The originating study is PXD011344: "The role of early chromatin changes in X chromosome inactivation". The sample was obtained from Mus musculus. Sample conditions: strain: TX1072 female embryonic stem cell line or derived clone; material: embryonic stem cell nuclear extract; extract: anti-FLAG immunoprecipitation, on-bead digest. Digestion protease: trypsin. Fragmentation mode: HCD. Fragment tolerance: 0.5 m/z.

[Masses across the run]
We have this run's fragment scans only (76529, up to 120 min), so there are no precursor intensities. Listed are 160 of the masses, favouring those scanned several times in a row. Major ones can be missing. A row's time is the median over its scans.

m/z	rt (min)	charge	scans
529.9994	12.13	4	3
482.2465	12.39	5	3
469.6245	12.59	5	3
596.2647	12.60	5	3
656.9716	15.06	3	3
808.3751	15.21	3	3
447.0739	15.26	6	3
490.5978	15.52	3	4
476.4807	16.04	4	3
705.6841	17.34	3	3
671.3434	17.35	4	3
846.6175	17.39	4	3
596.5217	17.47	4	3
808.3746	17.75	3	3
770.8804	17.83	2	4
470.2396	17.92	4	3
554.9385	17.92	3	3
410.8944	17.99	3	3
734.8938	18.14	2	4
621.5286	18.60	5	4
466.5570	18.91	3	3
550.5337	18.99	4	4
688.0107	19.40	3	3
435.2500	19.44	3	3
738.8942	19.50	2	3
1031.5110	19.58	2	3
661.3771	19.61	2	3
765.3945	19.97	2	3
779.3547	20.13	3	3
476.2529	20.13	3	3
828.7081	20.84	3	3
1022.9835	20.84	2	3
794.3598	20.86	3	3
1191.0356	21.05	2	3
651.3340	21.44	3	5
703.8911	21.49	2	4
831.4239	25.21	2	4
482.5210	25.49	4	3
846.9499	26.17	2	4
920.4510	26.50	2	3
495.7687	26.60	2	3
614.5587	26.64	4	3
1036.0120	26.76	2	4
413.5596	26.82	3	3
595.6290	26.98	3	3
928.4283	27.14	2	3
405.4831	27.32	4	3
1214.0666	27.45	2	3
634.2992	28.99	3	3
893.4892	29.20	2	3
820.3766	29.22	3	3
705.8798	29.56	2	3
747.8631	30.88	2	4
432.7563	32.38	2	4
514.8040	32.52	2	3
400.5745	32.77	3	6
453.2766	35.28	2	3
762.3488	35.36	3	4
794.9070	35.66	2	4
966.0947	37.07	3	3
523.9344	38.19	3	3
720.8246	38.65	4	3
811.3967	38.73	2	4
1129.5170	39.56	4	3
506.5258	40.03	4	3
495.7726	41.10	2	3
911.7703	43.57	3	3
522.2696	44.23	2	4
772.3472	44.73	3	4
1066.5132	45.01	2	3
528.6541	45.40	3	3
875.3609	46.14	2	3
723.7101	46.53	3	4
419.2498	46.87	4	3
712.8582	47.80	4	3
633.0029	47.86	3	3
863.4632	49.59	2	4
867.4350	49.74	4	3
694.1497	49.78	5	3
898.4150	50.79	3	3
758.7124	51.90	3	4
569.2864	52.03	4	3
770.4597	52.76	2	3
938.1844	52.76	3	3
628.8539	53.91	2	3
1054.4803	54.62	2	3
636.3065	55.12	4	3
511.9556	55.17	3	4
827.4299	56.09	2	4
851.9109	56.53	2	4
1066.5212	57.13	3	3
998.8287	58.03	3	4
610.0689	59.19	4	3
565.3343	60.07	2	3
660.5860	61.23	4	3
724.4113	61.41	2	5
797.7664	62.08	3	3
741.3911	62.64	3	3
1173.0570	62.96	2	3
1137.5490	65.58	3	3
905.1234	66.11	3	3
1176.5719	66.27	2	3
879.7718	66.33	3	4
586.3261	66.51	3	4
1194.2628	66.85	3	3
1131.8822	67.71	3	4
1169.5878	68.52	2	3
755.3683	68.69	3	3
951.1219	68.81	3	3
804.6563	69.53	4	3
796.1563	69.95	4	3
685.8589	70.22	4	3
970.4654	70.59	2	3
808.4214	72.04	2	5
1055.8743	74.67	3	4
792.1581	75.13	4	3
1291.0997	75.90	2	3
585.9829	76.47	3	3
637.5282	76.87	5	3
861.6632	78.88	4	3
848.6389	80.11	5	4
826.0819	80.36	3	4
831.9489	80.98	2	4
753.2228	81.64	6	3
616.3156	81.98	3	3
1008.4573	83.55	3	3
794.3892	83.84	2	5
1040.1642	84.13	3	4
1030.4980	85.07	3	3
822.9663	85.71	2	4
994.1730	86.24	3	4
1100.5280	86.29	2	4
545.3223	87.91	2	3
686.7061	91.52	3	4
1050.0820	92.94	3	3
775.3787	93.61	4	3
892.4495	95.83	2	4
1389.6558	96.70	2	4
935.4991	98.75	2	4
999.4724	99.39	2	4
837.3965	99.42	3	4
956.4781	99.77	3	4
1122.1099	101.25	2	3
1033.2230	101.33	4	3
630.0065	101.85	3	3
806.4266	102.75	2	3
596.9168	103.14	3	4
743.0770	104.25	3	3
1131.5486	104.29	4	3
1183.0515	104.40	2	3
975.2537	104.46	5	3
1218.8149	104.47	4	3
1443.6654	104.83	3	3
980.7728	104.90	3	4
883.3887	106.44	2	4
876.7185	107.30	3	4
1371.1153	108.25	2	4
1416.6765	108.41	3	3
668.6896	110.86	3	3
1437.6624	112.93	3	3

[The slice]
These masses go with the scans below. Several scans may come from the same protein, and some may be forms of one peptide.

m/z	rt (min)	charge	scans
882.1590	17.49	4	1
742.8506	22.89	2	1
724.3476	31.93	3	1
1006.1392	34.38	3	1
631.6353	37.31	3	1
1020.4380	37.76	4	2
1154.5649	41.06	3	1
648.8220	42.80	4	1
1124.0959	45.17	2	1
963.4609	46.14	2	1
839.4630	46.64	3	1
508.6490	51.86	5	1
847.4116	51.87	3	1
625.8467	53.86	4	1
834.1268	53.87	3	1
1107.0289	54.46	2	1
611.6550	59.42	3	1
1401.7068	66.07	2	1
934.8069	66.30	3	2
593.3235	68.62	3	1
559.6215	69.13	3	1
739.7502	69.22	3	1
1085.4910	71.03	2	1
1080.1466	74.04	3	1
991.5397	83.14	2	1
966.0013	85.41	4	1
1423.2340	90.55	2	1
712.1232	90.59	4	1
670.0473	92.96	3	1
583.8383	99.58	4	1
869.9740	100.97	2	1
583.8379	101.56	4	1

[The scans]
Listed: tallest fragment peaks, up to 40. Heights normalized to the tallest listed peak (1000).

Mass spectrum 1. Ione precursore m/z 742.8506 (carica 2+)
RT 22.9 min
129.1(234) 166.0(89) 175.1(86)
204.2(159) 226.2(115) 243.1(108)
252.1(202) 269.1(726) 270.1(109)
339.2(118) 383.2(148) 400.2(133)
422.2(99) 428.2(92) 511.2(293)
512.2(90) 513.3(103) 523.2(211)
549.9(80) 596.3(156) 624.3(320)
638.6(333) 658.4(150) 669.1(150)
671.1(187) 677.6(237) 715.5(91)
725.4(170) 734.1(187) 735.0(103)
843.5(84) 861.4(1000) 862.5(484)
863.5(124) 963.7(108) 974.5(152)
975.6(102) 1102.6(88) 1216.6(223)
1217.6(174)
Rank 1: MHNQIPQITCDGK (high, 99%)
Source protein: ATP-dependent RNA helicase DDX1 (Ddx1, Q91VR5)
Fragment assignments: 204.2 [y2]; 422.2 [y4]; 523.2 [y5]; 861.4 [y8]; 974.5 [y9]; 1102.6 [y10]; 1216.6 [y11]; 677.6 [y12^2]; 269.1 [b2]; 383.2 [b3]; 511.2 [b4]; 624.3 [b5]; 129.1 [y1-18]; 843.5 [y8-18]; 252.1 [b2-17]; 596.3 [a5]; 734.1 [prec-18^2]; 512.2 [b4 isotope]; 862.5 [y8 isotope]; 975.6 [y9 isotope]; 1217.6 [y11 isotope]

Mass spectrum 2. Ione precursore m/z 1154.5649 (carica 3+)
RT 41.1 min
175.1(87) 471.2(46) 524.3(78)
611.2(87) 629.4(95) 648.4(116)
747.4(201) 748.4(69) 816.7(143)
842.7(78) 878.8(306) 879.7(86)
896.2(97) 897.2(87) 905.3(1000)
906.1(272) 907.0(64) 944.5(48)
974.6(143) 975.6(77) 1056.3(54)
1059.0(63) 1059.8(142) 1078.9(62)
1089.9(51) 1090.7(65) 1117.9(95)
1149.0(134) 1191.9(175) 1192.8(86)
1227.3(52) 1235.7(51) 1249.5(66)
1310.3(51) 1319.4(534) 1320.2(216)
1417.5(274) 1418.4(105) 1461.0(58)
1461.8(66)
Rank 1: ASAGPSASPVPSAPSSPRPAAALPASESTDPASGSSNK (low, 60%)
Source protein: Terminal nucleotidyltransferase 4B (Tent4b, Q68ED3), if the peptide is right
Fragment assignments: 747.4 [y8]; 1056.3 [y22^2]; 1191.9 [y25^2]; 1227.3 [y26^2]; 1319.4 [y28^2]; 1461.0 [y31^2]; 974.6 [y31^3]; 471.2 [b6]; 629.4 [b8]; 1249.5 [y13-17]; 1090.7 [y23-18^2]; 1310.3 [y28-18^2]; 524.3 [b7-18]; 611.2 [b8-18]; 878.8 [b20-17^2]; 1417.5 [y30^2 or y15-17]; 748.4 [y8 isotope]

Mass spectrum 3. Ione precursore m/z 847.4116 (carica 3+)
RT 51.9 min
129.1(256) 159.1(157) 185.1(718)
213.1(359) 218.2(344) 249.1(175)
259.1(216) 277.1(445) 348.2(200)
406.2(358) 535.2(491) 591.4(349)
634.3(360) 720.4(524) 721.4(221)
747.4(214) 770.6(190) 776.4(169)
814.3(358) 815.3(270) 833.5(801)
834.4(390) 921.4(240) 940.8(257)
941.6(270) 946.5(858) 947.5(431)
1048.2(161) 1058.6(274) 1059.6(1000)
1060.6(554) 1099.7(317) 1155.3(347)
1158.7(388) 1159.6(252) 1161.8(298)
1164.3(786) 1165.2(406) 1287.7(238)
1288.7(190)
Rank 1: VIECDVVKDYAFVHMEKEADAK as its M+1 isotope (fairly high, 90%)
Source protein: RNA-binding protein 14 (Rbm14, Q8C2Q3)
Fragment assignments: 218.2 [y2]; 921.4 [y8]; 1058.6 [y9]; 940.8 [y16^2]; 1048.2 [y18^2]; 1099.7 [y19^2]; 1164.3 [y20^2]; 776.4 [y20^3]; 814.3 [y21^3]; 213.1 [b2]; 1161.8 [b20^2]; 129.1 [y1-18]; 1059.6 [b18-18^2]; 185.1 [a2]

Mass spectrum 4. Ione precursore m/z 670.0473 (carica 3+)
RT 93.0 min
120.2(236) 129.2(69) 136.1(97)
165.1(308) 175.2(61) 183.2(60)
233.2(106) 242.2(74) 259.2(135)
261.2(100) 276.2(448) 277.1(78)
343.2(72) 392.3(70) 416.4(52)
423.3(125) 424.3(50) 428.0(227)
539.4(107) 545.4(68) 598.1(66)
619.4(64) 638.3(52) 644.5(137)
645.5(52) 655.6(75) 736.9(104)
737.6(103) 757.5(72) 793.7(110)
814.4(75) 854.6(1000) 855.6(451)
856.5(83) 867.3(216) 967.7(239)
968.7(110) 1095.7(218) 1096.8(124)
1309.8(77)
Rank 1: FQFLYDVQLPIVEKIR (high, 99%)
Source protein: Monofunctional C1-tetrahydrofolate synthase, mitochondrial (Mthfd1l, Q3V3R1)
Fragment assignments: 175.2 [y1]; 416.4 [y3]; 545.4 [y4]; 644.5 [y5]; 757.5 [y6]; 854.6 [y7]; 428.0 [y7^2]; 967.7 [y8]; 1095.7 [y9]; 598.1 [y10^2]; 1309.8 [y11]; 655.6 [y11^2]; 736.9 [y12^2]; 793.7 [y13^2]; 867.3 [y14^2]; 276.2 [b2]; 423.3 [b3]; 814.4 [b6]; 539.4 [y9-18^2]; 259.2 [b2-17]; 120.2 [immonium F]; 136.1 [immonium Y]; 645.5 [y5 isotope]; 855.6 [y7 isotope]; 968.7 [y8 isotope]; 1096.8 [y9 isotope]

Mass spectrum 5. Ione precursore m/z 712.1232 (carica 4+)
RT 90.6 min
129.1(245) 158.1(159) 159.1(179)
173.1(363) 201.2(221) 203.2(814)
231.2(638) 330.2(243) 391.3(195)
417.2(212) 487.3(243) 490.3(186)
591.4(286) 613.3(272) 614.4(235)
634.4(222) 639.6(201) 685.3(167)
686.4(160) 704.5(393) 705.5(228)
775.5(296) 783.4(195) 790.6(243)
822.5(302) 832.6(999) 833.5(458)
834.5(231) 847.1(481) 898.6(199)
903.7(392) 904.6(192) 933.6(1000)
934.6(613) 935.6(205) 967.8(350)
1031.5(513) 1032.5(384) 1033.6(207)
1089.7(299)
Rank 1: MVVASDKDGQPVTAEDLGVTGALTVLMK (high, 99%)
Source protein: Monofunctional C1-tetrahydrofolate synthase, mitochondrial (Mthfd1l, Q3V3R1)
Fragment assignments: 391.3 [y3]; 490.3 [y4]; 591.4 [y5]; 704.5 [y6]; 775.5 [y7]; 832.6 [y8]; 933.6 [y9]; 1089.7 [y11]; 231.2 [b2]; 330.2 [b3]; 201.2 [b4^2]; 1031.5 [b10]; 822.5 [b16^2]; 129.1 [y1-18]; 898.6 [b18-18^2]; 203.2 [a2]; 705.5 [y6 isotope]; 833.5 [y8 isotope]; 934.6 [y9 isotope]; 1032.5 [b10 isotope]

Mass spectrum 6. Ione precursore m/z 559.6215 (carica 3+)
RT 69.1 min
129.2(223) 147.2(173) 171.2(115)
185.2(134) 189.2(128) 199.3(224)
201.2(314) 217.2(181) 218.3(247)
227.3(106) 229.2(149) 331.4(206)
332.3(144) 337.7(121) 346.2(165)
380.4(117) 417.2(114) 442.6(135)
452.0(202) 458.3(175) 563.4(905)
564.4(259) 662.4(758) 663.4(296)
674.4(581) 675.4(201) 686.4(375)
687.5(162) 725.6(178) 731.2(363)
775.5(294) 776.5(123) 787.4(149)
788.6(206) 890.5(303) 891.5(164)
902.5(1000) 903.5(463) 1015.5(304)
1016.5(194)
Rank 1: TDTRAEIDLVCELAK (high, 99%)
Source protein: Monofunctional C1-tetrahydrofolate synthase, mitochondrial (Mthfd1l, Q3V3R1)
Fragment assignments: 147.2 [y1]; 218.3 [y2]; 331.4 [y3]; 563.4 [y5]; 662.4 [y6]; 775.5 [y7]; 890.5 [y8]; 731.2 [y13^2]; 788.6 [y14^2]; 217.2 [b2]; 674.4 [b6]; 337.7 [b6^2]; 787.4 [b7]; 902.5 [b8]; 452.0 [b8^2]; 1015.5 [b9]; 129.2 [y1-18]; 201.2 [y2-17]; 189.2 [a2]; 564.4 [y5 isotope]; 663.4 [y6 isotope]; 675.4 [b6 isotope]; 776.5 [y7 isotope]; 891.5 [y8 isotope]; 903.5 [b8 isotope]; 1016.5 [b9 isotope]

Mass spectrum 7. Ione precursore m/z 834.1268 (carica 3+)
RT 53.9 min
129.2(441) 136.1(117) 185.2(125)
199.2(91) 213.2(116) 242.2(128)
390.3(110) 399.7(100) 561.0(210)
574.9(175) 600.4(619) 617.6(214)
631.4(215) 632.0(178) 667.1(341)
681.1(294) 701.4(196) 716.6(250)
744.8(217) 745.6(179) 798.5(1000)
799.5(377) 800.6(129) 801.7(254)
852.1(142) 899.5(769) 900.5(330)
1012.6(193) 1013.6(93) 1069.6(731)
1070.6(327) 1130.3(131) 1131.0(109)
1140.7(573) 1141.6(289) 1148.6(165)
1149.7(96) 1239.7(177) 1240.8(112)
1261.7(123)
Rank 1: LKDQTDGKYVLVAGITPTPLGEGK (high, 99%)
Source protein: Monofunctional C1-tetrahydrofolate synthase, mitochondrial (Mthfd1l, Q3V3R1)
Fragment assignments: 390.3 [y4]; 600.4 [y6]; 798.5 [y8]; 399.7 [y8^2]; 899.5 [y9]; 1012.6 [y10]; 1069.6 [y11]; 1140.7 [y12]; 1239.7 [y13]; 1130.3 [y22^2]; 242.2 [b2]; 1148.6 [b10]; 574.9 [b10^2]; 1261.7 [b11]; 631.4 [b11^2]; 681.1 [b12^2]; 716.6 [b13^2]; 744.8 [b14^2]; 801.7 [b15^2]; 852.1 [b16^2]; 667.1 [b19^3]; 129.2 [y1-18]; 701.4 [y7 or b6]; 136.1 [immonium Y]; 799.5 [y8 isotope]; 1013.6 [y10 isotope]; 1070.6 [y11 isotope]; 1141.6 [y12 isotope]; 1149.7 [b10 isotope]; 1240.8 [y13 isotope]

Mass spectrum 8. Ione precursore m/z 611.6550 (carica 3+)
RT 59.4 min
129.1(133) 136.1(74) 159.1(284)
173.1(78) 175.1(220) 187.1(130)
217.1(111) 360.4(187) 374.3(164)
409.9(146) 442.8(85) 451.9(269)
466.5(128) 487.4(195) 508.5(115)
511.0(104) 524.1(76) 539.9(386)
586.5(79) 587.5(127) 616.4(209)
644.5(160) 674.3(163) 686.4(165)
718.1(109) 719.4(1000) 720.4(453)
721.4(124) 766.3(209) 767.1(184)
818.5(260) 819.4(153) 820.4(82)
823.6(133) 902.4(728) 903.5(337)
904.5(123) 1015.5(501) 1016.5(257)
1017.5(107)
Relative to scan 6, the neutral mass is about 156.10 Da heavier. The peaks in common include scan 6's b2, b6, b8, b8^2 and b9. Shifted by that mass: that scan's y2 to 374.3 (y3 here), y3 to 487.4 (y4 here), y5 to 719.4 (y6 here), y6 to 818.5 (y7 here).
Rank 1: TDTRAEIDLVCELAKR (high, 99%)
Source protein: Monofunctional C1-tetrahydrofolate synthase, mitochondrial (Mthfd1l, Q3V3R1)
Fragment assignments: 175.1 [y1]; 374.3 [y3]; 487.4 [y4]; 616.4 [y5]; 719.4 [y6]; 360.4 [y6^2]; 818.5 [y7]; 409.9 [y7^2]; 466.5 [y8^2]; 524.1 [y9^2]; 539.9 [y14^3]; 217.1 [b2]; 674.3 [b6]; 902.4 [b8]; 451.9 [b8^2]; 1015.5 [b9]; 508.5 [b9^2]; 766.3 [b14^2]; 442.8 [b8-18^2]; 720.4 [y6 isotope]; 819.4 [y7 isotope]; 903.5 [b8 isotope]; 1016.5 [b9 isotope]

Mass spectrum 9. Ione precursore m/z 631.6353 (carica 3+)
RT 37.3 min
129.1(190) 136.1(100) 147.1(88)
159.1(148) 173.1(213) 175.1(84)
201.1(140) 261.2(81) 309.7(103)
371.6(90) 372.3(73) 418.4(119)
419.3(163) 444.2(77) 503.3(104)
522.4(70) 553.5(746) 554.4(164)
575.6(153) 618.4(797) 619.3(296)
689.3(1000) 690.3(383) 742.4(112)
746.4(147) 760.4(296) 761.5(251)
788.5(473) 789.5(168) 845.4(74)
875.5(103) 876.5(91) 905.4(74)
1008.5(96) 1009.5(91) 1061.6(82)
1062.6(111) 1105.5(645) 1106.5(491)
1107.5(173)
Rank 1: RAGAFDAVPCYHWSAGGK (high, 99%)
Source protein: Monofunctional C1-tetrahydrofolate synthase, mitochondrial (Mthfd1l, Q3V3R1)
Fragment assignments: 147.1 [y1]; 261.2 [y3]; 419.3 [y5]; 742.4 [y7]; 905.4 [y8]; 1008.5 [y9]; 1105.5 [y10]; 553.5 [y10^2]; 503.3 [b5]; 618.4 [b6]; 309.7 [b6^2]; 689.3 [b7]; 788.5 [b8]; 845.4 [b16^2]; 444.2 [y8-18^2]; 129.1 [a1 or y1-18]; 760.4 [a8 or y14-18^2]; 136.1 [immonium Y]; 159.1 [immonium W]; 619.3 [b6 isotope]; 690.3 [b7 isotope]; 789.5 [b8 isotope]; 1106.5 [y10 isotope]

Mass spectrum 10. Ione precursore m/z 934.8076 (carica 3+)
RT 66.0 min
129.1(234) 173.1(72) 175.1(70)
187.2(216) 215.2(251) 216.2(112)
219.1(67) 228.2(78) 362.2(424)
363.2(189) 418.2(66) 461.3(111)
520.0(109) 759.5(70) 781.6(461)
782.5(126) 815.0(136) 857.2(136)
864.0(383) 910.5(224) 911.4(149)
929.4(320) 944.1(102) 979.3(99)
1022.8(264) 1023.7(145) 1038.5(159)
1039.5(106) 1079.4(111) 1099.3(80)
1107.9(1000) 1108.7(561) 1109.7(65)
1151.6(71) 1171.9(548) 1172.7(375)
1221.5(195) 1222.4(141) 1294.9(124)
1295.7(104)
Rank 1: TLFVKGLSEDTTEETLKESFEGSVR (high, 99%)
Source protein: Nucleolin (Ncl, P09405)
Fragment assignments: 175.1 [y1]; 418.2 [y4]; 910.5 [y8]; 1038.5 [y9]; 520.0 [y9^2]; 1151.6 [y10]; 857.2 [y15^2]; 979.3 [y17^2]; 1022.8 [y18^2]; 1079.4 [y19^2]; 1107.9 [y20^2]; 1171.9 [y21^2]; 781.6 [y21^3]; 1294.9 [y23^2]; 215.2 [b2]; 362.2 [b3]; 461.3 [b4]; 759.5 [b7]; 187.2 [a2]; 1221.5 [b22^2 or y22^2]; 911.4 [y8 isotope]; 1039.5 [y9 isotope]

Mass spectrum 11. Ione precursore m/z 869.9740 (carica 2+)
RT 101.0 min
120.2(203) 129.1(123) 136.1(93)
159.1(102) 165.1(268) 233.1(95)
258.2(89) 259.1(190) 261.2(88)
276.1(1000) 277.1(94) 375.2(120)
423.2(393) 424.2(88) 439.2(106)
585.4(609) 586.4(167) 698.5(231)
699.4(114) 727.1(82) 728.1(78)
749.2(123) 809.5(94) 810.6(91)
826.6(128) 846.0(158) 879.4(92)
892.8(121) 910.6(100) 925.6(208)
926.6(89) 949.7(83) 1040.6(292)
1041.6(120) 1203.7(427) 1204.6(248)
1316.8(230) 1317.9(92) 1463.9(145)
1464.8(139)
Against scan 4, the neutral mass is about 269.19 Da lighter. The peaks in common include that scan's b3. Moved by the same mass: that scan's y5 to 375.2 (y3 here), y7 to 585.4 (y5 here), y8 to 698.5 (y6 here), y9 to 826.6 (y7 here), y11 to 1040.6 (y9 here).
Rank 1: FQFLYDVQLPIVEK (high, 99%)
Source protein: Monofunctional C1-tetrahydrofolate synthase, mitochondrial (Mthfd1l, Q3V3R1)
Fragment assignments: 375.2 [y3]; 585.4 [y5]; 698.5 [y6]; 826.6 [y7]; 925.6 [y8]; 1040.6 [y9]; 1203.7 [y10]; 1316.8 [y11]; 423.2 [b3]; 699.4 [b5]; 1041.6 [b8]; 129.1 [y1-18]; 809.5 [y7-17]; 258.2 [b2-18 or y2-18]; 259.1 [b2-17 or y2-17]; 276.1 [y2 or b2]; 1463.9 [y12 or b12]; 136.1 [immonium Y]; 424.2 [b3 isotope]; 586.4 [y5 isotope]; 926.6 [y8 isotope]; 1204.6 [y10 isotope]; 1317.9 [y11 isotope]

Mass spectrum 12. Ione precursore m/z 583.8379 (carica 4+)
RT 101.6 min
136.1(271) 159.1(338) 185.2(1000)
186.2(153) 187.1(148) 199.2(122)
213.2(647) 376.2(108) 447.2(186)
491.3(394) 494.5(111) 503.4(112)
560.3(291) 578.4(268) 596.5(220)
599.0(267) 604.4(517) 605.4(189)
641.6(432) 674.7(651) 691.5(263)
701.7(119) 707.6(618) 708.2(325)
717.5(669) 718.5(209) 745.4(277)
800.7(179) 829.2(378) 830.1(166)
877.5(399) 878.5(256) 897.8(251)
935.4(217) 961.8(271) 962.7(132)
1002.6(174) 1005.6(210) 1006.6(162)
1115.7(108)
Rank 1: VLVVGAHGPLEAALQWLFQRK (high, 99%)
Source protein: Monofunctional C1-tetrahydrofolate synthase, mitochondrial (Mthfd1l, Q3V3R1)
Fragment assignments: 578.4 [y4]; 691.5 [y5]; 877.5 [y6]; 1005.6 [y7]; 503.4 [y7^2]; 800.7 [y13^2]; 829.2 [y14^2]; 897.8 [y15^2]; 961.8 [y17^2]; 641.6 [y17^3]; 674.7 [y18^3]; 707.6 [y19^3]; 745.4 [y20^3]; 213.2 [b2]; 185.2 [a2]; 560.3 [y4-18 or y8^2]; 599.0 [b13-18^2 or y15^3]; 159.1 [immonium W]; 878.5 [y6 isotope]; 1006.6 [y7 isotope]

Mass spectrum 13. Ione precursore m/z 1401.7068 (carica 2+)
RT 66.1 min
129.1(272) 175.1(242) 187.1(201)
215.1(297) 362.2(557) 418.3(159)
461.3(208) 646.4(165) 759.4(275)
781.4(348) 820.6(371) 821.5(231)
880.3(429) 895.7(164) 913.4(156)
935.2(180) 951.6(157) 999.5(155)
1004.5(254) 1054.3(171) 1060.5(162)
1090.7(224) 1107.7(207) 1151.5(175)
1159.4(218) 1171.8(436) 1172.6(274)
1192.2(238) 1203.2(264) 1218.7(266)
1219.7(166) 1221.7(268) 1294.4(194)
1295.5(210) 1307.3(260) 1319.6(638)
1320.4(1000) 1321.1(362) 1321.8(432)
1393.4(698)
The same neutral mass as scan 10, at another charge and at about the same time. The peaks in common include scan 10's b3, b4, b7, y1, y4, y10, y20^2 and y21^2.
Rank 1: TLFVKGLSEDTTEETLKESFEGSVR (high, 99%)
Source protein: Nucleolin (Ncl, P09405)
Fragment assignments: 175.1 [y1]; 418.3 [y4]; 781.4 [y7]; 1151.5 [y10]; 1107.7 [y20^2]; 1171.8 [y21^2]; 215.1 [b2]; 362.2 [b3]; 461.3 [b4]; 646.4 [b6]; 759.4 [b7]; 1090.7 [b10]; 187.1 [a2]

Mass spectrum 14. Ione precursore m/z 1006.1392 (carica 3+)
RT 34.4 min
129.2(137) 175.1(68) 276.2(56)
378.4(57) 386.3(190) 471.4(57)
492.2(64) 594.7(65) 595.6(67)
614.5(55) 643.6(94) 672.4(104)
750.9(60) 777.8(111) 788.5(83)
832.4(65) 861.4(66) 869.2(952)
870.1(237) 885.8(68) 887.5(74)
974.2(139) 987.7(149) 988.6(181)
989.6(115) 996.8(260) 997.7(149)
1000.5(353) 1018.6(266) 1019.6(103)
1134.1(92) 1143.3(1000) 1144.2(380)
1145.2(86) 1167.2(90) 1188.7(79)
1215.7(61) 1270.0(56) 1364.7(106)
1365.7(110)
Rank 1: ERSLSVPTDSGVTSVDYDEEQKTSETR as its M+1 isotope (medium, 80%)
Source protein: NHS-like protein 2 (Nhsl2, B1AXH1), if the peptide is right
Fragment assignments: 175.1 [y1]; 276.2 [y2]; 492.2 [y4]; 750.9 [y12^2]; 1365.7 [y25^2]; 672.4 [b6]; 832.4 [y7-17]

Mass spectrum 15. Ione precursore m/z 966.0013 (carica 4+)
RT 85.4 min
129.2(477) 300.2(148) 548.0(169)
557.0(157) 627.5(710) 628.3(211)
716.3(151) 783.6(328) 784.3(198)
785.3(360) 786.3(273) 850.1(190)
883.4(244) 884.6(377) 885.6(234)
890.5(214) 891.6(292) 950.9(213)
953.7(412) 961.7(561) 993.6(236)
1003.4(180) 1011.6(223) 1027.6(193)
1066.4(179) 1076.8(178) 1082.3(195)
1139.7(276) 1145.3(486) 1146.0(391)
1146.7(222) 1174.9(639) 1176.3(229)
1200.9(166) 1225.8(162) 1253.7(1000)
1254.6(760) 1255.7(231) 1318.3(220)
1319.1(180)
Rank 1: DAIKPNLMQTLEGTPVFVHAGPFANIAHGNSSVLADK as its M+1 isotope (fairly high, 85%)
Source protein: Monofunctional C1-tetrahydrofolate synthase, mitochondrial (Mthfd1l, Q3V3R1)
Fragment assignments: 890.5 [y9]; 1027.6 [y10]; 953.7 [y19^2]; 1003.4 [y20^2]; 1076.8 [y21^2]; 1174.9 [y23^2]; 783.6 [y23^3]; 1253.7 [y25^2]; 1318.3 [y26^2]; 950.9 [y28^3]; 1145.3 [y33^3]; 300.2 [b3]; 883.4 [b8]; 1011.6 [b9]; 557.0 [b10^2]; 1082.3 [b20^2]; 129.2 [y1-18]; 993.6 [b9-18 or y29^3]

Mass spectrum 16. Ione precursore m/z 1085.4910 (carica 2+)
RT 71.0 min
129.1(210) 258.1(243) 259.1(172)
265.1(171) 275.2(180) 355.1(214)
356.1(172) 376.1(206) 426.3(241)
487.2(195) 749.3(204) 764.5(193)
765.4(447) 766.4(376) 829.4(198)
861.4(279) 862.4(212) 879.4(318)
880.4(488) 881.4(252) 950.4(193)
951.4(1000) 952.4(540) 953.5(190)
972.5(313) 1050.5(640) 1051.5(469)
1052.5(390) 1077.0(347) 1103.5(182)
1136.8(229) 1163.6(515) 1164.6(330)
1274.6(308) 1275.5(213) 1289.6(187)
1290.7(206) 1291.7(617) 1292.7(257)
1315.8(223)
Rank 1: EYTEENIQLVADGCCNLQK (fairly high, 90%)
Source protein: Monofunctional C1-tetrahydrofolate synthase, mitochondrial (Mthfd1l, Q3V3R1)
Fragment assignments: 765.4 [y7]; 880.4 [y8]; 951.4 [y9]; 1050.5 [y10]; 1163.6 [y11]; 1291.7 [y12]; 879.4 [b7]; 1290.7 [b11]; 129.1 [y1-18]; 258.1 [y2-17]; 376.1 [b3-18]; 749.3 [b6-17]; 861.4 [b7-18]; 1103.5 [b9-17]; 265.1 [a2]; 275.2 [b2-18 or y2]; 881.4 [y8 isotope]; 952.4 [y9 isotope]; 1051.5 [y10 isotope]; 1164.6 [y11 isotope]; 1292.7 [y12 isotope]

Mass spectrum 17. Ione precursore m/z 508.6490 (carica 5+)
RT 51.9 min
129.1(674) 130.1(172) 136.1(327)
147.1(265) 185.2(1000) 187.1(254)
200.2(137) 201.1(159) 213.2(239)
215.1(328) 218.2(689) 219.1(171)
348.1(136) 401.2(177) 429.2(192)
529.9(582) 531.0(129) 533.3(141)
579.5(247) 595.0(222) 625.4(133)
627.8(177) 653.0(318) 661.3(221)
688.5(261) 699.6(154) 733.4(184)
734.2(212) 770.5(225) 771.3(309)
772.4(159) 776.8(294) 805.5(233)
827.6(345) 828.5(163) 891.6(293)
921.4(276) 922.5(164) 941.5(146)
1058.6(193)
Rank 1: VIECDVVKDYAFVHMEKEADAK (high, 99%)
Source protein: RNA-binding protein 14 (Rbm14, Q8C2Q3)
Fragment assignments: 147.1 [y1]; 218.2 [y2]; 533.3 [y5]; 661.3 [y6]; 921.4 [y8]; 1058.6 [y9]; 529.9 [y9^2]; 579.5 [y10^2]; 653.0 [y11^2]; 688.5 [y12^2]; 827.6 [y14^2]; 891.6 [y15^2]; 595.0 [y15^3]; 627.8 [y16^3]; 213.2 [b2]; 129.1 [y1-18]; 200.2 [y2-18]; 201.1 [y2-17]; 185.2 [a2]; 136.1 [immonium Y]; 922.5 [y8 isotope]

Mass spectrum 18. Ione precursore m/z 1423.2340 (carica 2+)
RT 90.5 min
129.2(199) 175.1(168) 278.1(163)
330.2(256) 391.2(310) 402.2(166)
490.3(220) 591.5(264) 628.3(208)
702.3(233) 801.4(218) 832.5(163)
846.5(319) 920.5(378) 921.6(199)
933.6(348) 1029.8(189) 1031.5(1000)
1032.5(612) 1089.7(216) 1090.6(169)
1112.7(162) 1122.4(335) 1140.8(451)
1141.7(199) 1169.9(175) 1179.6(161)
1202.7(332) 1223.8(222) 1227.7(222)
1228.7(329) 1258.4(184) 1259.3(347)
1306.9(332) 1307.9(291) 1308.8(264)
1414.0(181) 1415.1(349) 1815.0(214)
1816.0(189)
Same neutral mass as scan 5, at another charge and at about the same time. The peaks in common include that scan's b3, b10, y3, y4, y5, y8, y9 and y11.
Rank 1: MVVASDKDGQPVTAEDLGVTGALTVLMK (high, 99%)
Source protein: Monofunctional C1-tetrahydrofolate synthase, mitochondrial (Mthfd1l, Q3V3R1)
Fragment assignments: 278.1 [y2]; 391.2 [y3]; 490.3 [y4]; 591.5 [y5]; 832.5 [y8]; 933.6 [y9]; 1089.7 [y11]; 1202.7 [y12]; 1815.0 [y18]; 1122.4 [y22^2]; 1179.6 [y23^2]; 330.2 [b3]; 846.5 [b8]; 1031.5 [b10]; 1227.7 [b12]; 129.2 [y1-18]; 1415.1 [prec-17^2]; 1032.5 [b10 isotope]; 1090.6 [y11 isotope]; 1816.0 [y18 isotope]

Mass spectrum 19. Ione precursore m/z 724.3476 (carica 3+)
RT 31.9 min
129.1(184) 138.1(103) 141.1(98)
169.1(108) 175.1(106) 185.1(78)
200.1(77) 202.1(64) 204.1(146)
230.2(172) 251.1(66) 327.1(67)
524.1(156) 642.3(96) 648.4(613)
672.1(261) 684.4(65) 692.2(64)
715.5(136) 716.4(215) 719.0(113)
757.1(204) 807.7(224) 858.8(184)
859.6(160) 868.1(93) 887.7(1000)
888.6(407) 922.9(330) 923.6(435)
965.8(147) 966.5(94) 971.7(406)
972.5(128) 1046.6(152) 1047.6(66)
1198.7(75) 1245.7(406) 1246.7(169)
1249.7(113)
Rank 1: DNPAGCTGLPSYSEHPTLRR (high, 99%)
Source protein: NHS-like protein 2 (Nhsl2, B1AXH1)
Fragment assignments: 175.1 [y1]; 1245.7 [y10]; 672.1 [y11^2]; 757.1 [y13^2]; 807.7 [y14^2]; 858.8 [y15^2]; 887.7 [y16^2]; 922.9 [y17^2]; 971.7 [y18^2]; 648.4 [y18^3]; 230.2 [b2]; 327.1 [b3]; 716.4 [b8]; 202.1 [a2]; 642.3 [y5 or b7-17]; 1246.7 [y10 isotope]

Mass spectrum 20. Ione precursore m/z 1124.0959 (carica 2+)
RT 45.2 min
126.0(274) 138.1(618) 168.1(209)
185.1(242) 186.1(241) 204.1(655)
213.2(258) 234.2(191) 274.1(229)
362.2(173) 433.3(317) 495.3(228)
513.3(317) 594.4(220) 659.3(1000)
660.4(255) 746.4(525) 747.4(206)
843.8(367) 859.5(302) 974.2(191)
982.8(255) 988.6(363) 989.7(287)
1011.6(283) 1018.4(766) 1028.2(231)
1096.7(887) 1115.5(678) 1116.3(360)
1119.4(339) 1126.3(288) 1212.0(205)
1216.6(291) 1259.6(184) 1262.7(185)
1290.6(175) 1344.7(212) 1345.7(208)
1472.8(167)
Rank 1: VIAQTVYGAKDIELSPEAQSK (high, 99%)
Source protein: Monofunctional C1-tetrahydrofolate synthase, mitochondrial (Mthfd1l, Q3V3R1)
Fragment assignments: 234.2 [y2]; 362.2 [y3]; 433.3 [y4]; 659.3 [y6]; 746.4 [y7]; 859.5 [y8]; 988.6 [y9]; 1216.6 [y11]; 1344.7 [y12]; 1472.8 [y14]; 982.8 [y18^2]; 1018.4 [y19^2]; 213.2 [b2]; 513.3 [b5]; 1259.6 [b12]; 843.8 [b16^2]; 495.3 [b5-18]; 594.4 [b6-18]; 185.1 [a2]; 1115.5 [prec-18^2]; 660.4 [y6 isotope]; 747.4 [y7 isotope]; 989.7 [y9 isotope]; 1345.7 [y12 isotope]

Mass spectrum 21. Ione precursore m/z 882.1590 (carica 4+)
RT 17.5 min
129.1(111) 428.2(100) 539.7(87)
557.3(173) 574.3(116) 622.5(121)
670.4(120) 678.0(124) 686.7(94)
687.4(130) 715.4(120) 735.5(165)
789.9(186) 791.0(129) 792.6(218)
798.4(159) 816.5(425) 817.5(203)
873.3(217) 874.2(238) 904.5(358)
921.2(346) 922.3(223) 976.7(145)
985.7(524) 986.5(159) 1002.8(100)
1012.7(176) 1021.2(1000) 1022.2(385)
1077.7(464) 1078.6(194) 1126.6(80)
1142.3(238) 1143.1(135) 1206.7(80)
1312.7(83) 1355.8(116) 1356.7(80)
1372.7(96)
Rank 1: LEKGESATPSNEEIAEEQNGTANGFSETNSKEK (fairly high, 90%)
Source protein: Polycomb protein Suz12 (Suz12, Q80U70)
Fragment assignments: 1126.6 [y10]; 735.5 [y14^2]; 792.6 [y15^2]; 921.2 [y17^2]; 985.7 [y18^2]; 1021.2 [y19^2]; 1077.7 [y20^2]; 1142.3 [y21^2]; 1206.7 [y22^2]; 1355.8 [y25^2]; 428.2 [b4]; 557.3 [b5]; 715.4 [b7]; 816.5 [b8]; 622.5 [b12^2]; 1372.7 [b13]; 686.7 [b13^2]; 129.1 [y1-18]; 976.7 [y18-18^2]; 798.4 [b8-18]; 904.5 [y25^3 or y8-18]; 817.5 [b8 isotope]

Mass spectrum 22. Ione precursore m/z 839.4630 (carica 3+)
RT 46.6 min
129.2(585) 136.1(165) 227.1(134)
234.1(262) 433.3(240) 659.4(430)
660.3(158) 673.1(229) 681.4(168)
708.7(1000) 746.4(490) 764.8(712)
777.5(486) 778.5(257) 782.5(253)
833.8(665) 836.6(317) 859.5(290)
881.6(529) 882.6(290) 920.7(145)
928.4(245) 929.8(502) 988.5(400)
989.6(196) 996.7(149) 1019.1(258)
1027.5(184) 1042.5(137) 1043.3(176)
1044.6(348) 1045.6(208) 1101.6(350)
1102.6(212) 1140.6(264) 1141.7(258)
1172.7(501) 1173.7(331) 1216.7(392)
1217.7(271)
Relative to scan 20, this peptide measures about 269.19 Da heavier. Recurring here: that scan's y2, y4, y6, y7, y8, y9 and y11. Shifted by that mass: scan 20's b5 to 782.5 (b7 here).
Rank 1: IRVIAQTVYGAKDIELSPEAQSK (high, 99%)
Source protein: Monofunctional C1-tetrahydrofolate synthase, mitochondrial (Mthfd1l, Q3V3R1)
Fragment assignments: 234.1 [y2]; 433.3 [y4]; 659.4 [y6]; 746.4 [y7]; 859.5 [y8]; 988.5 [y9]; 1216.7 [y11]; 673.1 [y12^2]; 681.4 [b6]; 782.5 [b7]; 881.6 [b8]; 1044.6 [b9]; 1172.7 [b11]; 764.8 [b14^2]; 929.8 [b17^2]; 1042.5 [b19^2]; 129.2 [y1-18]; 1027.5 [b9-17]; 920.7 [b17-18^2]; 708.7 [y13^2 or b13^2]; 1101.6 [y10 or b10]; 833.8 [prec-18^3]; 136.1 [immonium Y]; 660.3 [y6 isotope]; 882.6 [b8 isotope]; 989.6 [y9 isotope]; 1045.6 [b9 isotope]; 1173.7 [b11 isotope]; 1217.7 [y11 isotope]

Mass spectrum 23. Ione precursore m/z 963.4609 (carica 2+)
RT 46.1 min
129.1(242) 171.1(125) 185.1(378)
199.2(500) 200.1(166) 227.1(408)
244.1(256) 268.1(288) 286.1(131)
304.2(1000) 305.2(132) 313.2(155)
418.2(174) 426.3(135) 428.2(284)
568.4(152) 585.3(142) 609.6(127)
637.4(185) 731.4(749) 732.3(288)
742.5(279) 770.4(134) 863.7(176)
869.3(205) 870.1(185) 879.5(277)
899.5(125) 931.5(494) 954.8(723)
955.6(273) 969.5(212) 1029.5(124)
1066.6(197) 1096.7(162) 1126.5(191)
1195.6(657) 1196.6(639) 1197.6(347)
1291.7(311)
Rank 1: IIAQFSKDYEPTDNPST (fairly high, 90%)
Source protein: NHS-like protein 2 (Nhsl2, B1AXH1)
Fragment assignments: 304.2 [y3]; 418.2 [y4]; 731.4 [y7]; 227.1 [b2]; 426.3 [b4]; 1066.6 [b9]; 1195.6 [b10]; 286.1 [y3-18]; 770.4 [b7-18]; 199.2 [a2]; 954.8 [prec-18^2]; 732.3 [y7 isotope]

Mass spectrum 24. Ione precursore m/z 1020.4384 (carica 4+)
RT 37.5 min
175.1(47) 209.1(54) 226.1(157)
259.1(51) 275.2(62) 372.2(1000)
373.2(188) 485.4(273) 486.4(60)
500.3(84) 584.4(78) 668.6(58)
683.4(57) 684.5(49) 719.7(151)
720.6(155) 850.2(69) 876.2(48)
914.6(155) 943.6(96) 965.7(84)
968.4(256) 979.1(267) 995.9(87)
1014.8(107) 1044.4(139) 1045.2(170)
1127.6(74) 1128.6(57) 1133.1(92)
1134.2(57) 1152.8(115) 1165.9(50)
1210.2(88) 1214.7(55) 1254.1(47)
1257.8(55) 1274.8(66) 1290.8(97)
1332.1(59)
Rank 1: KM[Oxidation]APPPKEVEEDSEDEEMSEDEDDSSGEEEVVIPQK (fairly high, 85%)
Source protein: Nucleolin (Ncl, P09405)
Fragment assignments: 275.2 [y2]; 372.2 [y3]; 485.4 [y4]; 584.4 [y5]; 683.4 [y6]; 1127.6 [y10]; 1214.7 [y11]; 914.6 [b16^2]; 979.1 [b17^2]; 1044.4 [b18^2]; 1152.8 [b20^2]; 1210.2 [b21^2]; 1274.8 [b22^2]; 1332.1 [b23^2]; 1133.1 [b30^3]; 259.1 [b2-17]; 373.2 [y3 isotope]; 486.4 [y4 isotope]; 1128.6 [y10 isotope]

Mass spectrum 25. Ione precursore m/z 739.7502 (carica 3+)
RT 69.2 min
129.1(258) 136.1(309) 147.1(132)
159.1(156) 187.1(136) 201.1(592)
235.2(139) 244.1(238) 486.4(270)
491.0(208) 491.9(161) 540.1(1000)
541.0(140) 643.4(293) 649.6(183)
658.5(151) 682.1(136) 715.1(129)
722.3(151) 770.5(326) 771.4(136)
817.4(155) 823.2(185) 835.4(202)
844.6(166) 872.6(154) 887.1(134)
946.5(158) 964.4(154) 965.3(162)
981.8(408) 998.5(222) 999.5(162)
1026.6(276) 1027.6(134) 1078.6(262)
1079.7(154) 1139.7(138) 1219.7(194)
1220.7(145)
Rank 1: SVSLVKDEPALPPEGELVLPK (fairly high, 90%)
Source protein: NHS-like protein 2 (Nhsl2, B1AXH1)
Fragment assignments: 147.1 [y1]; 244.1 [y2]; 981.8 [y9]; 1078.6 [y10]; 540.1 [y10^2]; 187.1 [b2]; 486.4 [b5]; 1026.6 [b10]; 1139.7 [b11]; 129.1 [y1-18]; 658.5 [b13-18^2]; 872.6 [b17-18^2]; 159.1 [a2]; 1027.6 [b10 isotope]; 1079.7 [y10 isotope]

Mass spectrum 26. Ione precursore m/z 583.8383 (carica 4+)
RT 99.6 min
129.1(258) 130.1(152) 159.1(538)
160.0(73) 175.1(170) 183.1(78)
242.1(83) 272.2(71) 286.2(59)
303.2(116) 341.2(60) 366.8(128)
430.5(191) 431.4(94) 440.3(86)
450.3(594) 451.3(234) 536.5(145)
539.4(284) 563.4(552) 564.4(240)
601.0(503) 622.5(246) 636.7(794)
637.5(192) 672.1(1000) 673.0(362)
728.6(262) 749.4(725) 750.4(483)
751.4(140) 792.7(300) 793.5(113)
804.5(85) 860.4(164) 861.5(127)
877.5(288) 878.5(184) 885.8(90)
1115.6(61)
Rank 1: KVLVVGAHGPLEAALQWLFQR (high, 99%)
Source protein: Monofunctional C1-tetrahydrofolate synthase, mitochondrial (Mthfd1l, Q3V3R1)
Fragment assignments: 175.1 [y1]; 303.2 [y2]; 450.3 [y3]; 563.4 [y4]; 749.4 [y5]; 877.5 [y6]; 341.2 [b3]; 440.3 [b4]; 539.4 [b5]; 804.5 [b8]; 536.5 [b11^2]; 601.0 [b12^2]; 636.7 [b13^2]; 672.1 [b14^2]; 728.6 [b15^2]; 792.7 [b16^2]; 885.8 [b17^2]; 286.2 [y2-17]; 1115.6 [y9-17]; 622.5 [y10-18^2 or b18-18^3]; 159.1 [immonium W]; 451.3 [y3 isotope]; 564.4 [y4 isotope]; 878.5 [y6 isotope]

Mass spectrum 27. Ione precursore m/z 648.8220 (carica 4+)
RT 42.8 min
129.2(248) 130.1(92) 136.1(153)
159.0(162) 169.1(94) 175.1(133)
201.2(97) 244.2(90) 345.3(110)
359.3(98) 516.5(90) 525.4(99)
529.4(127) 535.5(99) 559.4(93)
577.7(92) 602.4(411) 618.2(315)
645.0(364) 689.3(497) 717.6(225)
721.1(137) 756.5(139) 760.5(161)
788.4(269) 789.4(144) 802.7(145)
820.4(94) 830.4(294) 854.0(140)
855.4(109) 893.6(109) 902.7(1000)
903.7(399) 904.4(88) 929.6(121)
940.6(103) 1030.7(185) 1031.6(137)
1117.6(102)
Rank 1: RAGAFDAVPCYHWSAGGKGSVDLAR as its M+1 isotope (high, 99%)
Source protein: Monofunctional C1-tetrahydrofolate synthase, mitochondrial (Mthfd1l, Q3V3R1)
Fragment assignments: 175.1 [y1]; 359.3 [y3]; 717.6 [y7]; 1030.7 [y11]; 1117.6 [y12]; 559.4 [y12^2]; 721.1 [y14^2]; 802.7 [y15^2]; 535.5 [y15^3]; 854.0 [y16^2]; 602.4 [y17^3]; 618.2 [b6]; 689.3 [b7]; 345.3 [b7^2]; 788.4 [b8]; 645.0 [b12^2]; 893.6 [y17-18^2]; 129.2 [a1]; 760.5 [a8]; 902.7 [y17^2 or y9]; 136.1 [immonium Y]; 159.0 [immonium W]; 789.4 [b8 isotope]; 1031.6 [y11 isotope]

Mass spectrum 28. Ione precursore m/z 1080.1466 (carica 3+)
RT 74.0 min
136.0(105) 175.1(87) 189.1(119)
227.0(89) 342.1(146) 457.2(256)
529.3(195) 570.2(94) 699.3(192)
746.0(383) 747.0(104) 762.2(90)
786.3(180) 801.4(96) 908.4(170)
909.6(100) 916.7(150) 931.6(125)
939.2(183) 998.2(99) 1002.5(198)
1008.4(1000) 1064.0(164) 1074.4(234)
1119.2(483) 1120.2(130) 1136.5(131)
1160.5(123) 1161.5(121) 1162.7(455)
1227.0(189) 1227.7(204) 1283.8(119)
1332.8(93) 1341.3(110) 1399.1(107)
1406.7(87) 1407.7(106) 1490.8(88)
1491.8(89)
Rank 1: SEPEDDIESPDYIEEPGAEEVFTMPERK (fairly high, 90%)
Source protein: NHS-like protein 2 (Nhsl2, B1AXH1)
Fragment assignments: 529.3 [y4]; 908.4 [y7]; 1136.5 [y9]; 1490.8 [y13]; 931.6 [y16^2]; 1119.2 [y19^2]; 1162.7 [y20^2]; 1227.0 [y21^2]; 1283.8 [y22^2]; 1341.3 [y23^2]; 1008.4 [y26^3]; 786.3 [b7]; 189.1 [a2]; 746.0 [y13^2 or b13^2]; 801.4 [b14-18^2 or y14-18^2]; 1074.4 [prec-18^3]; 136.0 [immonium Y]; 909.6 [y7 isotope]; 1491.8 [y13 isotope]

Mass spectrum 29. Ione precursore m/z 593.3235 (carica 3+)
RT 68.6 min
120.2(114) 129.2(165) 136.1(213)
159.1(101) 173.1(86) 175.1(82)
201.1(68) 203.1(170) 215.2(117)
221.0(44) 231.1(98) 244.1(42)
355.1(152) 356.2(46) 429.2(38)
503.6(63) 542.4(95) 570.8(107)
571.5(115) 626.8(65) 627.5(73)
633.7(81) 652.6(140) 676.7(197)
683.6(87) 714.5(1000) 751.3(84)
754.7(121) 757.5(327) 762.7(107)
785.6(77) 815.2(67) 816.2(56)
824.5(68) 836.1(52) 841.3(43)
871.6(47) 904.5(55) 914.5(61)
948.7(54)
Rank 1: EIGLLADEIEIYGKSK (fairly high, 90%)
Source protein: Monofunctional C1-tetrahydrofolate synthase, mitochondrial (Mthfd1l, Q3V3R1)
Fragment assignments: 824.5 [y7]; 626.8 [y11^2]; 683.6 [y12^2]; 841.3 [b8]; 542.4 [b10^2]; 129.2 [y1-18]; 215.2 [a2]; 136.1 [immonium Y]

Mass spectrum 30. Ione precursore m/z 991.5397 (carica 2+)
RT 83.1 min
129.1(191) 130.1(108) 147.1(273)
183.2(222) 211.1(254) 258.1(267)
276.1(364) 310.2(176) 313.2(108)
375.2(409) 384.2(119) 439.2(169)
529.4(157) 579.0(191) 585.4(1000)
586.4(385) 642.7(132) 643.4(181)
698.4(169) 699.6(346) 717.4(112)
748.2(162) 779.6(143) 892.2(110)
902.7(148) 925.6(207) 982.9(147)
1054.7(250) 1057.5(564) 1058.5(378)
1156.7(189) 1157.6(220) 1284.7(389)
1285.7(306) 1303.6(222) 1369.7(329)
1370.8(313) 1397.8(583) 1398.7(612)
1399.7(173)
Against scan 11, this peptide measures about 243.13 Da heavier. The peaks in common include scan 11's y3, y5, y6 and y8. Moved by the same mass: scan 11's b8 to 1284.7 (b10 here).
Rank 1: SRFQFLYDVQLPIVEK (high, 99%)
Source protein: Monofunctional C1-tetrahydrofolate synthase, mitochondrial (Mthfd1l, Q3V3R1)
Fragment assignments: 147.1 [y1]; 276.1 [y2]; 375.2 [y3]; 585.4 [y5]; 698.4 [y6]; 925.6 [y8]; 779.6 [b6]; 1057.5 [b8]; 529.4 [b8^2]; 1156.7 [b9]; 579.0 [b9^2]; 1284.7 [b10]; 1397.8 [b11]; 699.6 [b11^2]; 748.2 [b12^2]; 129.1 [y1-18]; 258.1 [y2-18]; 982.9 [prec-18^2]; 586.4 [y5 isotope]; 1058.5 [b8 isotope]; 1285.7 [b10 isotope]; 1398.7 [b11 isotope]

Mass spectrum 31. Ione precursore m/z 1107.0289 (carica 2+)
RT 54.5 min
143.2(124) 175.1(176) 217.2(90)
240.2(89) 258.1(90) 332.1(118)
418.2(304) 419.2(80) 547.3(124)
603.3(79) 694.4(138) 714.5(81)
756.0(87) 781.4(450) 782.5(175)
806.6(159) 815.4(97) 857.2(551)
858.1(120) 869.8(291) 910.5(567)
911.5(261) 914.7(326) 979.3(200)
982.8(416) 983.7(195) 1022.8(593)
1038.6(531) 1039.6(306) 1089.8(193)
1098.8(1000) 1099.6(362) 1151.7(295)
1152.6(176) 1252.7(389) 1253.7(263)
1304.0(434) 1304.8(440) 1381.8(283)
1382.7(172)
Rank 1: GLSENTTEETLKESFEGSVR (high, 99%)
Source protein: a variant or close relative of Nucleolin (Ncl, P09405)
Fragment assignments: 175.1 [y1]; 418.2 [y4]; 547.3 [y5]; 694.4 [y6]; 781.4 [y7]; 910.5 [y8]; 1038.6 [y9]; 1151.7 [y10]; 1252.7 [y11]; 1381.8 [y12]; 756.0 [y13^2]; 806.6 [y14^2]; 857.2 [y15^2]; 258.1 [b3]; 240.2 [b3-18]; 815.4 [b8-17]; 143.2 [a2]; 419.2 [y4 isotope]; 782.5 [y7 isotope]; 911.5 [y8 isotope]; 1039.6 [y9 isotope]; 1152.6 [y10 isotope]; 1253.7 [y11 isotope]; 1382.7 [y12 isotope]

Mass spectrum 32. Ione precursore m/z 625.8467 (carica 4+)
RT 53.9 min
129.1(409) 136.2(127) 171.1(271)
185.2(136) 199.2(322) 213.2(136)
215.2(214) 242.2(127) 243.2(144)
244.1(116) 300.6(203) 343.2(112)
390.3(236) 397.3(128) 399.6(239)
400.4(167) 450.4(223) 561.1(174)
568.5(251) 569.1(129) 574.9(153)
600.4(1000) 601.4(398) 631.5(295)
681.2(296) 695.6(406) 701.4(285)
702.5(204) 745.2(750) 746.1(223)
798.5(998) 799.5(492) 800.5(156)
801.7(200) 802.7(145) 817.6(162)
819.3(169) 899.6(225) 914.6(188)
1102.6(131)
The same neutral mass as scan 7, in a different charge state and at about the same time. The peaks in common include scan 7's b11^2, b12^2, b14^2, b15^2, y4, y6, y8 and y9.
Rank 1: LKDQTDGKYVLVAGITPTPLGEGK (fairly high, 90%)
Source protein: Monofunctional C1-tetrahydrofolate synthase, mitochondrial (Mthfd1l, Q3V3R1)
Fragment assignments: 390.3 [y4]; 600.4 [y6]; 798.5 [y8]; 899.6 [y9]; 450.4 [y9^2]; 242.2 [b2]; 243.2 [b4^2]; 574.9 [b10^2]; 631.5 [b11^2]; 681.2 [b12^2]; 745.2 [b14^2]; 801.7 [b15^2]; 129.1 [y1-18]; 701.4 [y7 or b6]; 136.2 [immonium Y]; 601.4 [y6 isotope]; 799.5 [y8 isotope]

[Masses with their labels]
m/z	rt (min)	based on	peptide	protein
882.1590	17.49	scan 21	LEKGESATPSNEEIAEEQNGTANGFSETNSKEK	Suz12
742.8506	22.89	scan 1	MHNQIPQITCDGK	Ddx1
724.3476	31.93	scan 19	DNPAGCTGLPSYSEHPTLRR	Nhsl2
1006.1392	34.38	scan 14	ERSLSVPTDSGVTSVDYDEEQKTSETR as its M+1 isotope (uncertain)	Nhsl2, if the peptide is right
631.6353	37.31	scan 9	RAGAFDAVPCYHWSAGGK	Mthfd1l
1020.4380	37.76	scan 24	KM[Oxidation]APPPKEVEEDSEDEEMSEDEDDSSGEEEVVIPQK	Ncl
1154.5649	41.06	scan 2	ASAGPSASPVPSAPSSPRPAAALPASESTDPASGSSNK (uncertain)	Tent4b, if the peptide is right
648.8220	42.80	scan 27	RAGAFDAVPCYHWSAGGKGSVDLAR as its M+1 isotope	Mthfd1l
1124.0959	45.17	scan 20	VIAQTVYGAKDIELSPEAQSK	Mthfd1l
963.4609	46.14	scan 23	IIAQFSKDYEPTDNPST	Nhsl2
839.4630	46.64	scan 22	IRVIAQTVYGAKDIELSPEAQSK	Mthfd1l
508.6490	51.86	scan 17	VIECDVVKDYAFVHMEKEADAK	Rbm14
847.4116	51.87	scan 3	VIECDVVKDYAFVHMEKEADAK as its M+1 isotope	Rbm14
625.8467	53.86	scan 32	LKDQTDGKYVLVAGITPTPLGEGK	Mthfd1l
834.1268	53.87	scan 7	LKDQTDGKYVLVAGITPTPLGEGK	Mthfd1l
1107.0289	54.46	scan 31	GLSENTTEETLKESFEGSVR	a variant or close relative of Ncl
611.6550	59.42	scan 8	TDTRAEIDLVCELAKR	Mthfd1l
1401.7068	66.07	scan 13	TLFVKGLSEDTTEETLKESFEGSVR	Ncl
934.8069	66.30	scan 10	TLFVKGLSEDTTEETLKESFEGSVR	Ncl
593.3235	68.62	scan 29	EIGLLADEIEIYGKSK	Mthfd1l
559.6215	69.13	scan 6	TDTRAEIDLVCELAK	Mthfd1l
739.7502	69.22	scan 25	SVSLVKDEPALPPEGELVLPK	Nhsl2
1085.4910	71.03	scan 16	EYTEENIQLVADGCCNLQK	Mthfd1l
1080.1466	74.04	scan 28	SEPEDDIESPDYIEEPGAEEVFTMPERK	Nhsl2
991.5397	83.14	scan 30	SRFQFLYDVQLPIVEK	Mthfd1l
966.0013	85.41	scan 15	DAIKPNLMQTLEGTPVFVHAGPFANIAHGNSSVLADK as its M+1 isotope	Mthfd1l
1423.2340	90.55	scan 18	MVVASDKDGQPVTAEDLGVTGALTVLMK	Mthfd1l
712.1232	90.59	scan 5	MVVASDKDGQPVTAEDLGVTGALTVLMK	Mthfd1l
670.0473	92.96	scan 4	FQFLYDVQLPIVEKIR	Mthfd1l
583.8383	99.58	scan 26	KVLVVGAHGPLEAALQWLFQR	Mthfd1l
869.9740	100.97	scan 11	FQFLYDVQLPIVEK	Mthfd1l
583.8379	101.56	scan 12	VLVVGAHGPLEAALQWLFQRK	Mthfd1l

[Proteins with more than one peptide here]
- Scans 4, 5, 6, 7, 8, 9, 11, 12, 15, 16, 18, 20, 22, 26, 27, 29, 30 and 32: 16 peptides of Monofunctional C1-tetrahydrofolate synthase, mitochondrial (Mthfd1l, Q3V3R1). These scans cover residues 221-242, 379-394, 405-428, 631-695, 764-782, 803-842 and 852-890 of its 977 residues.
- Scans 10, 13, 24 and 31: 3 peptides of Nucleolin (Ncl, P09405) or of its close relatives.
- Scans 19, 23, 25 and 28: 4 peptides of NHS-like protein 2 (Nhsl2, B1AXH1). These scans cover residues 445-464, 573-593, 838-865 and 1203-1219 of its 1219 residues. Scan 14 may belong here too.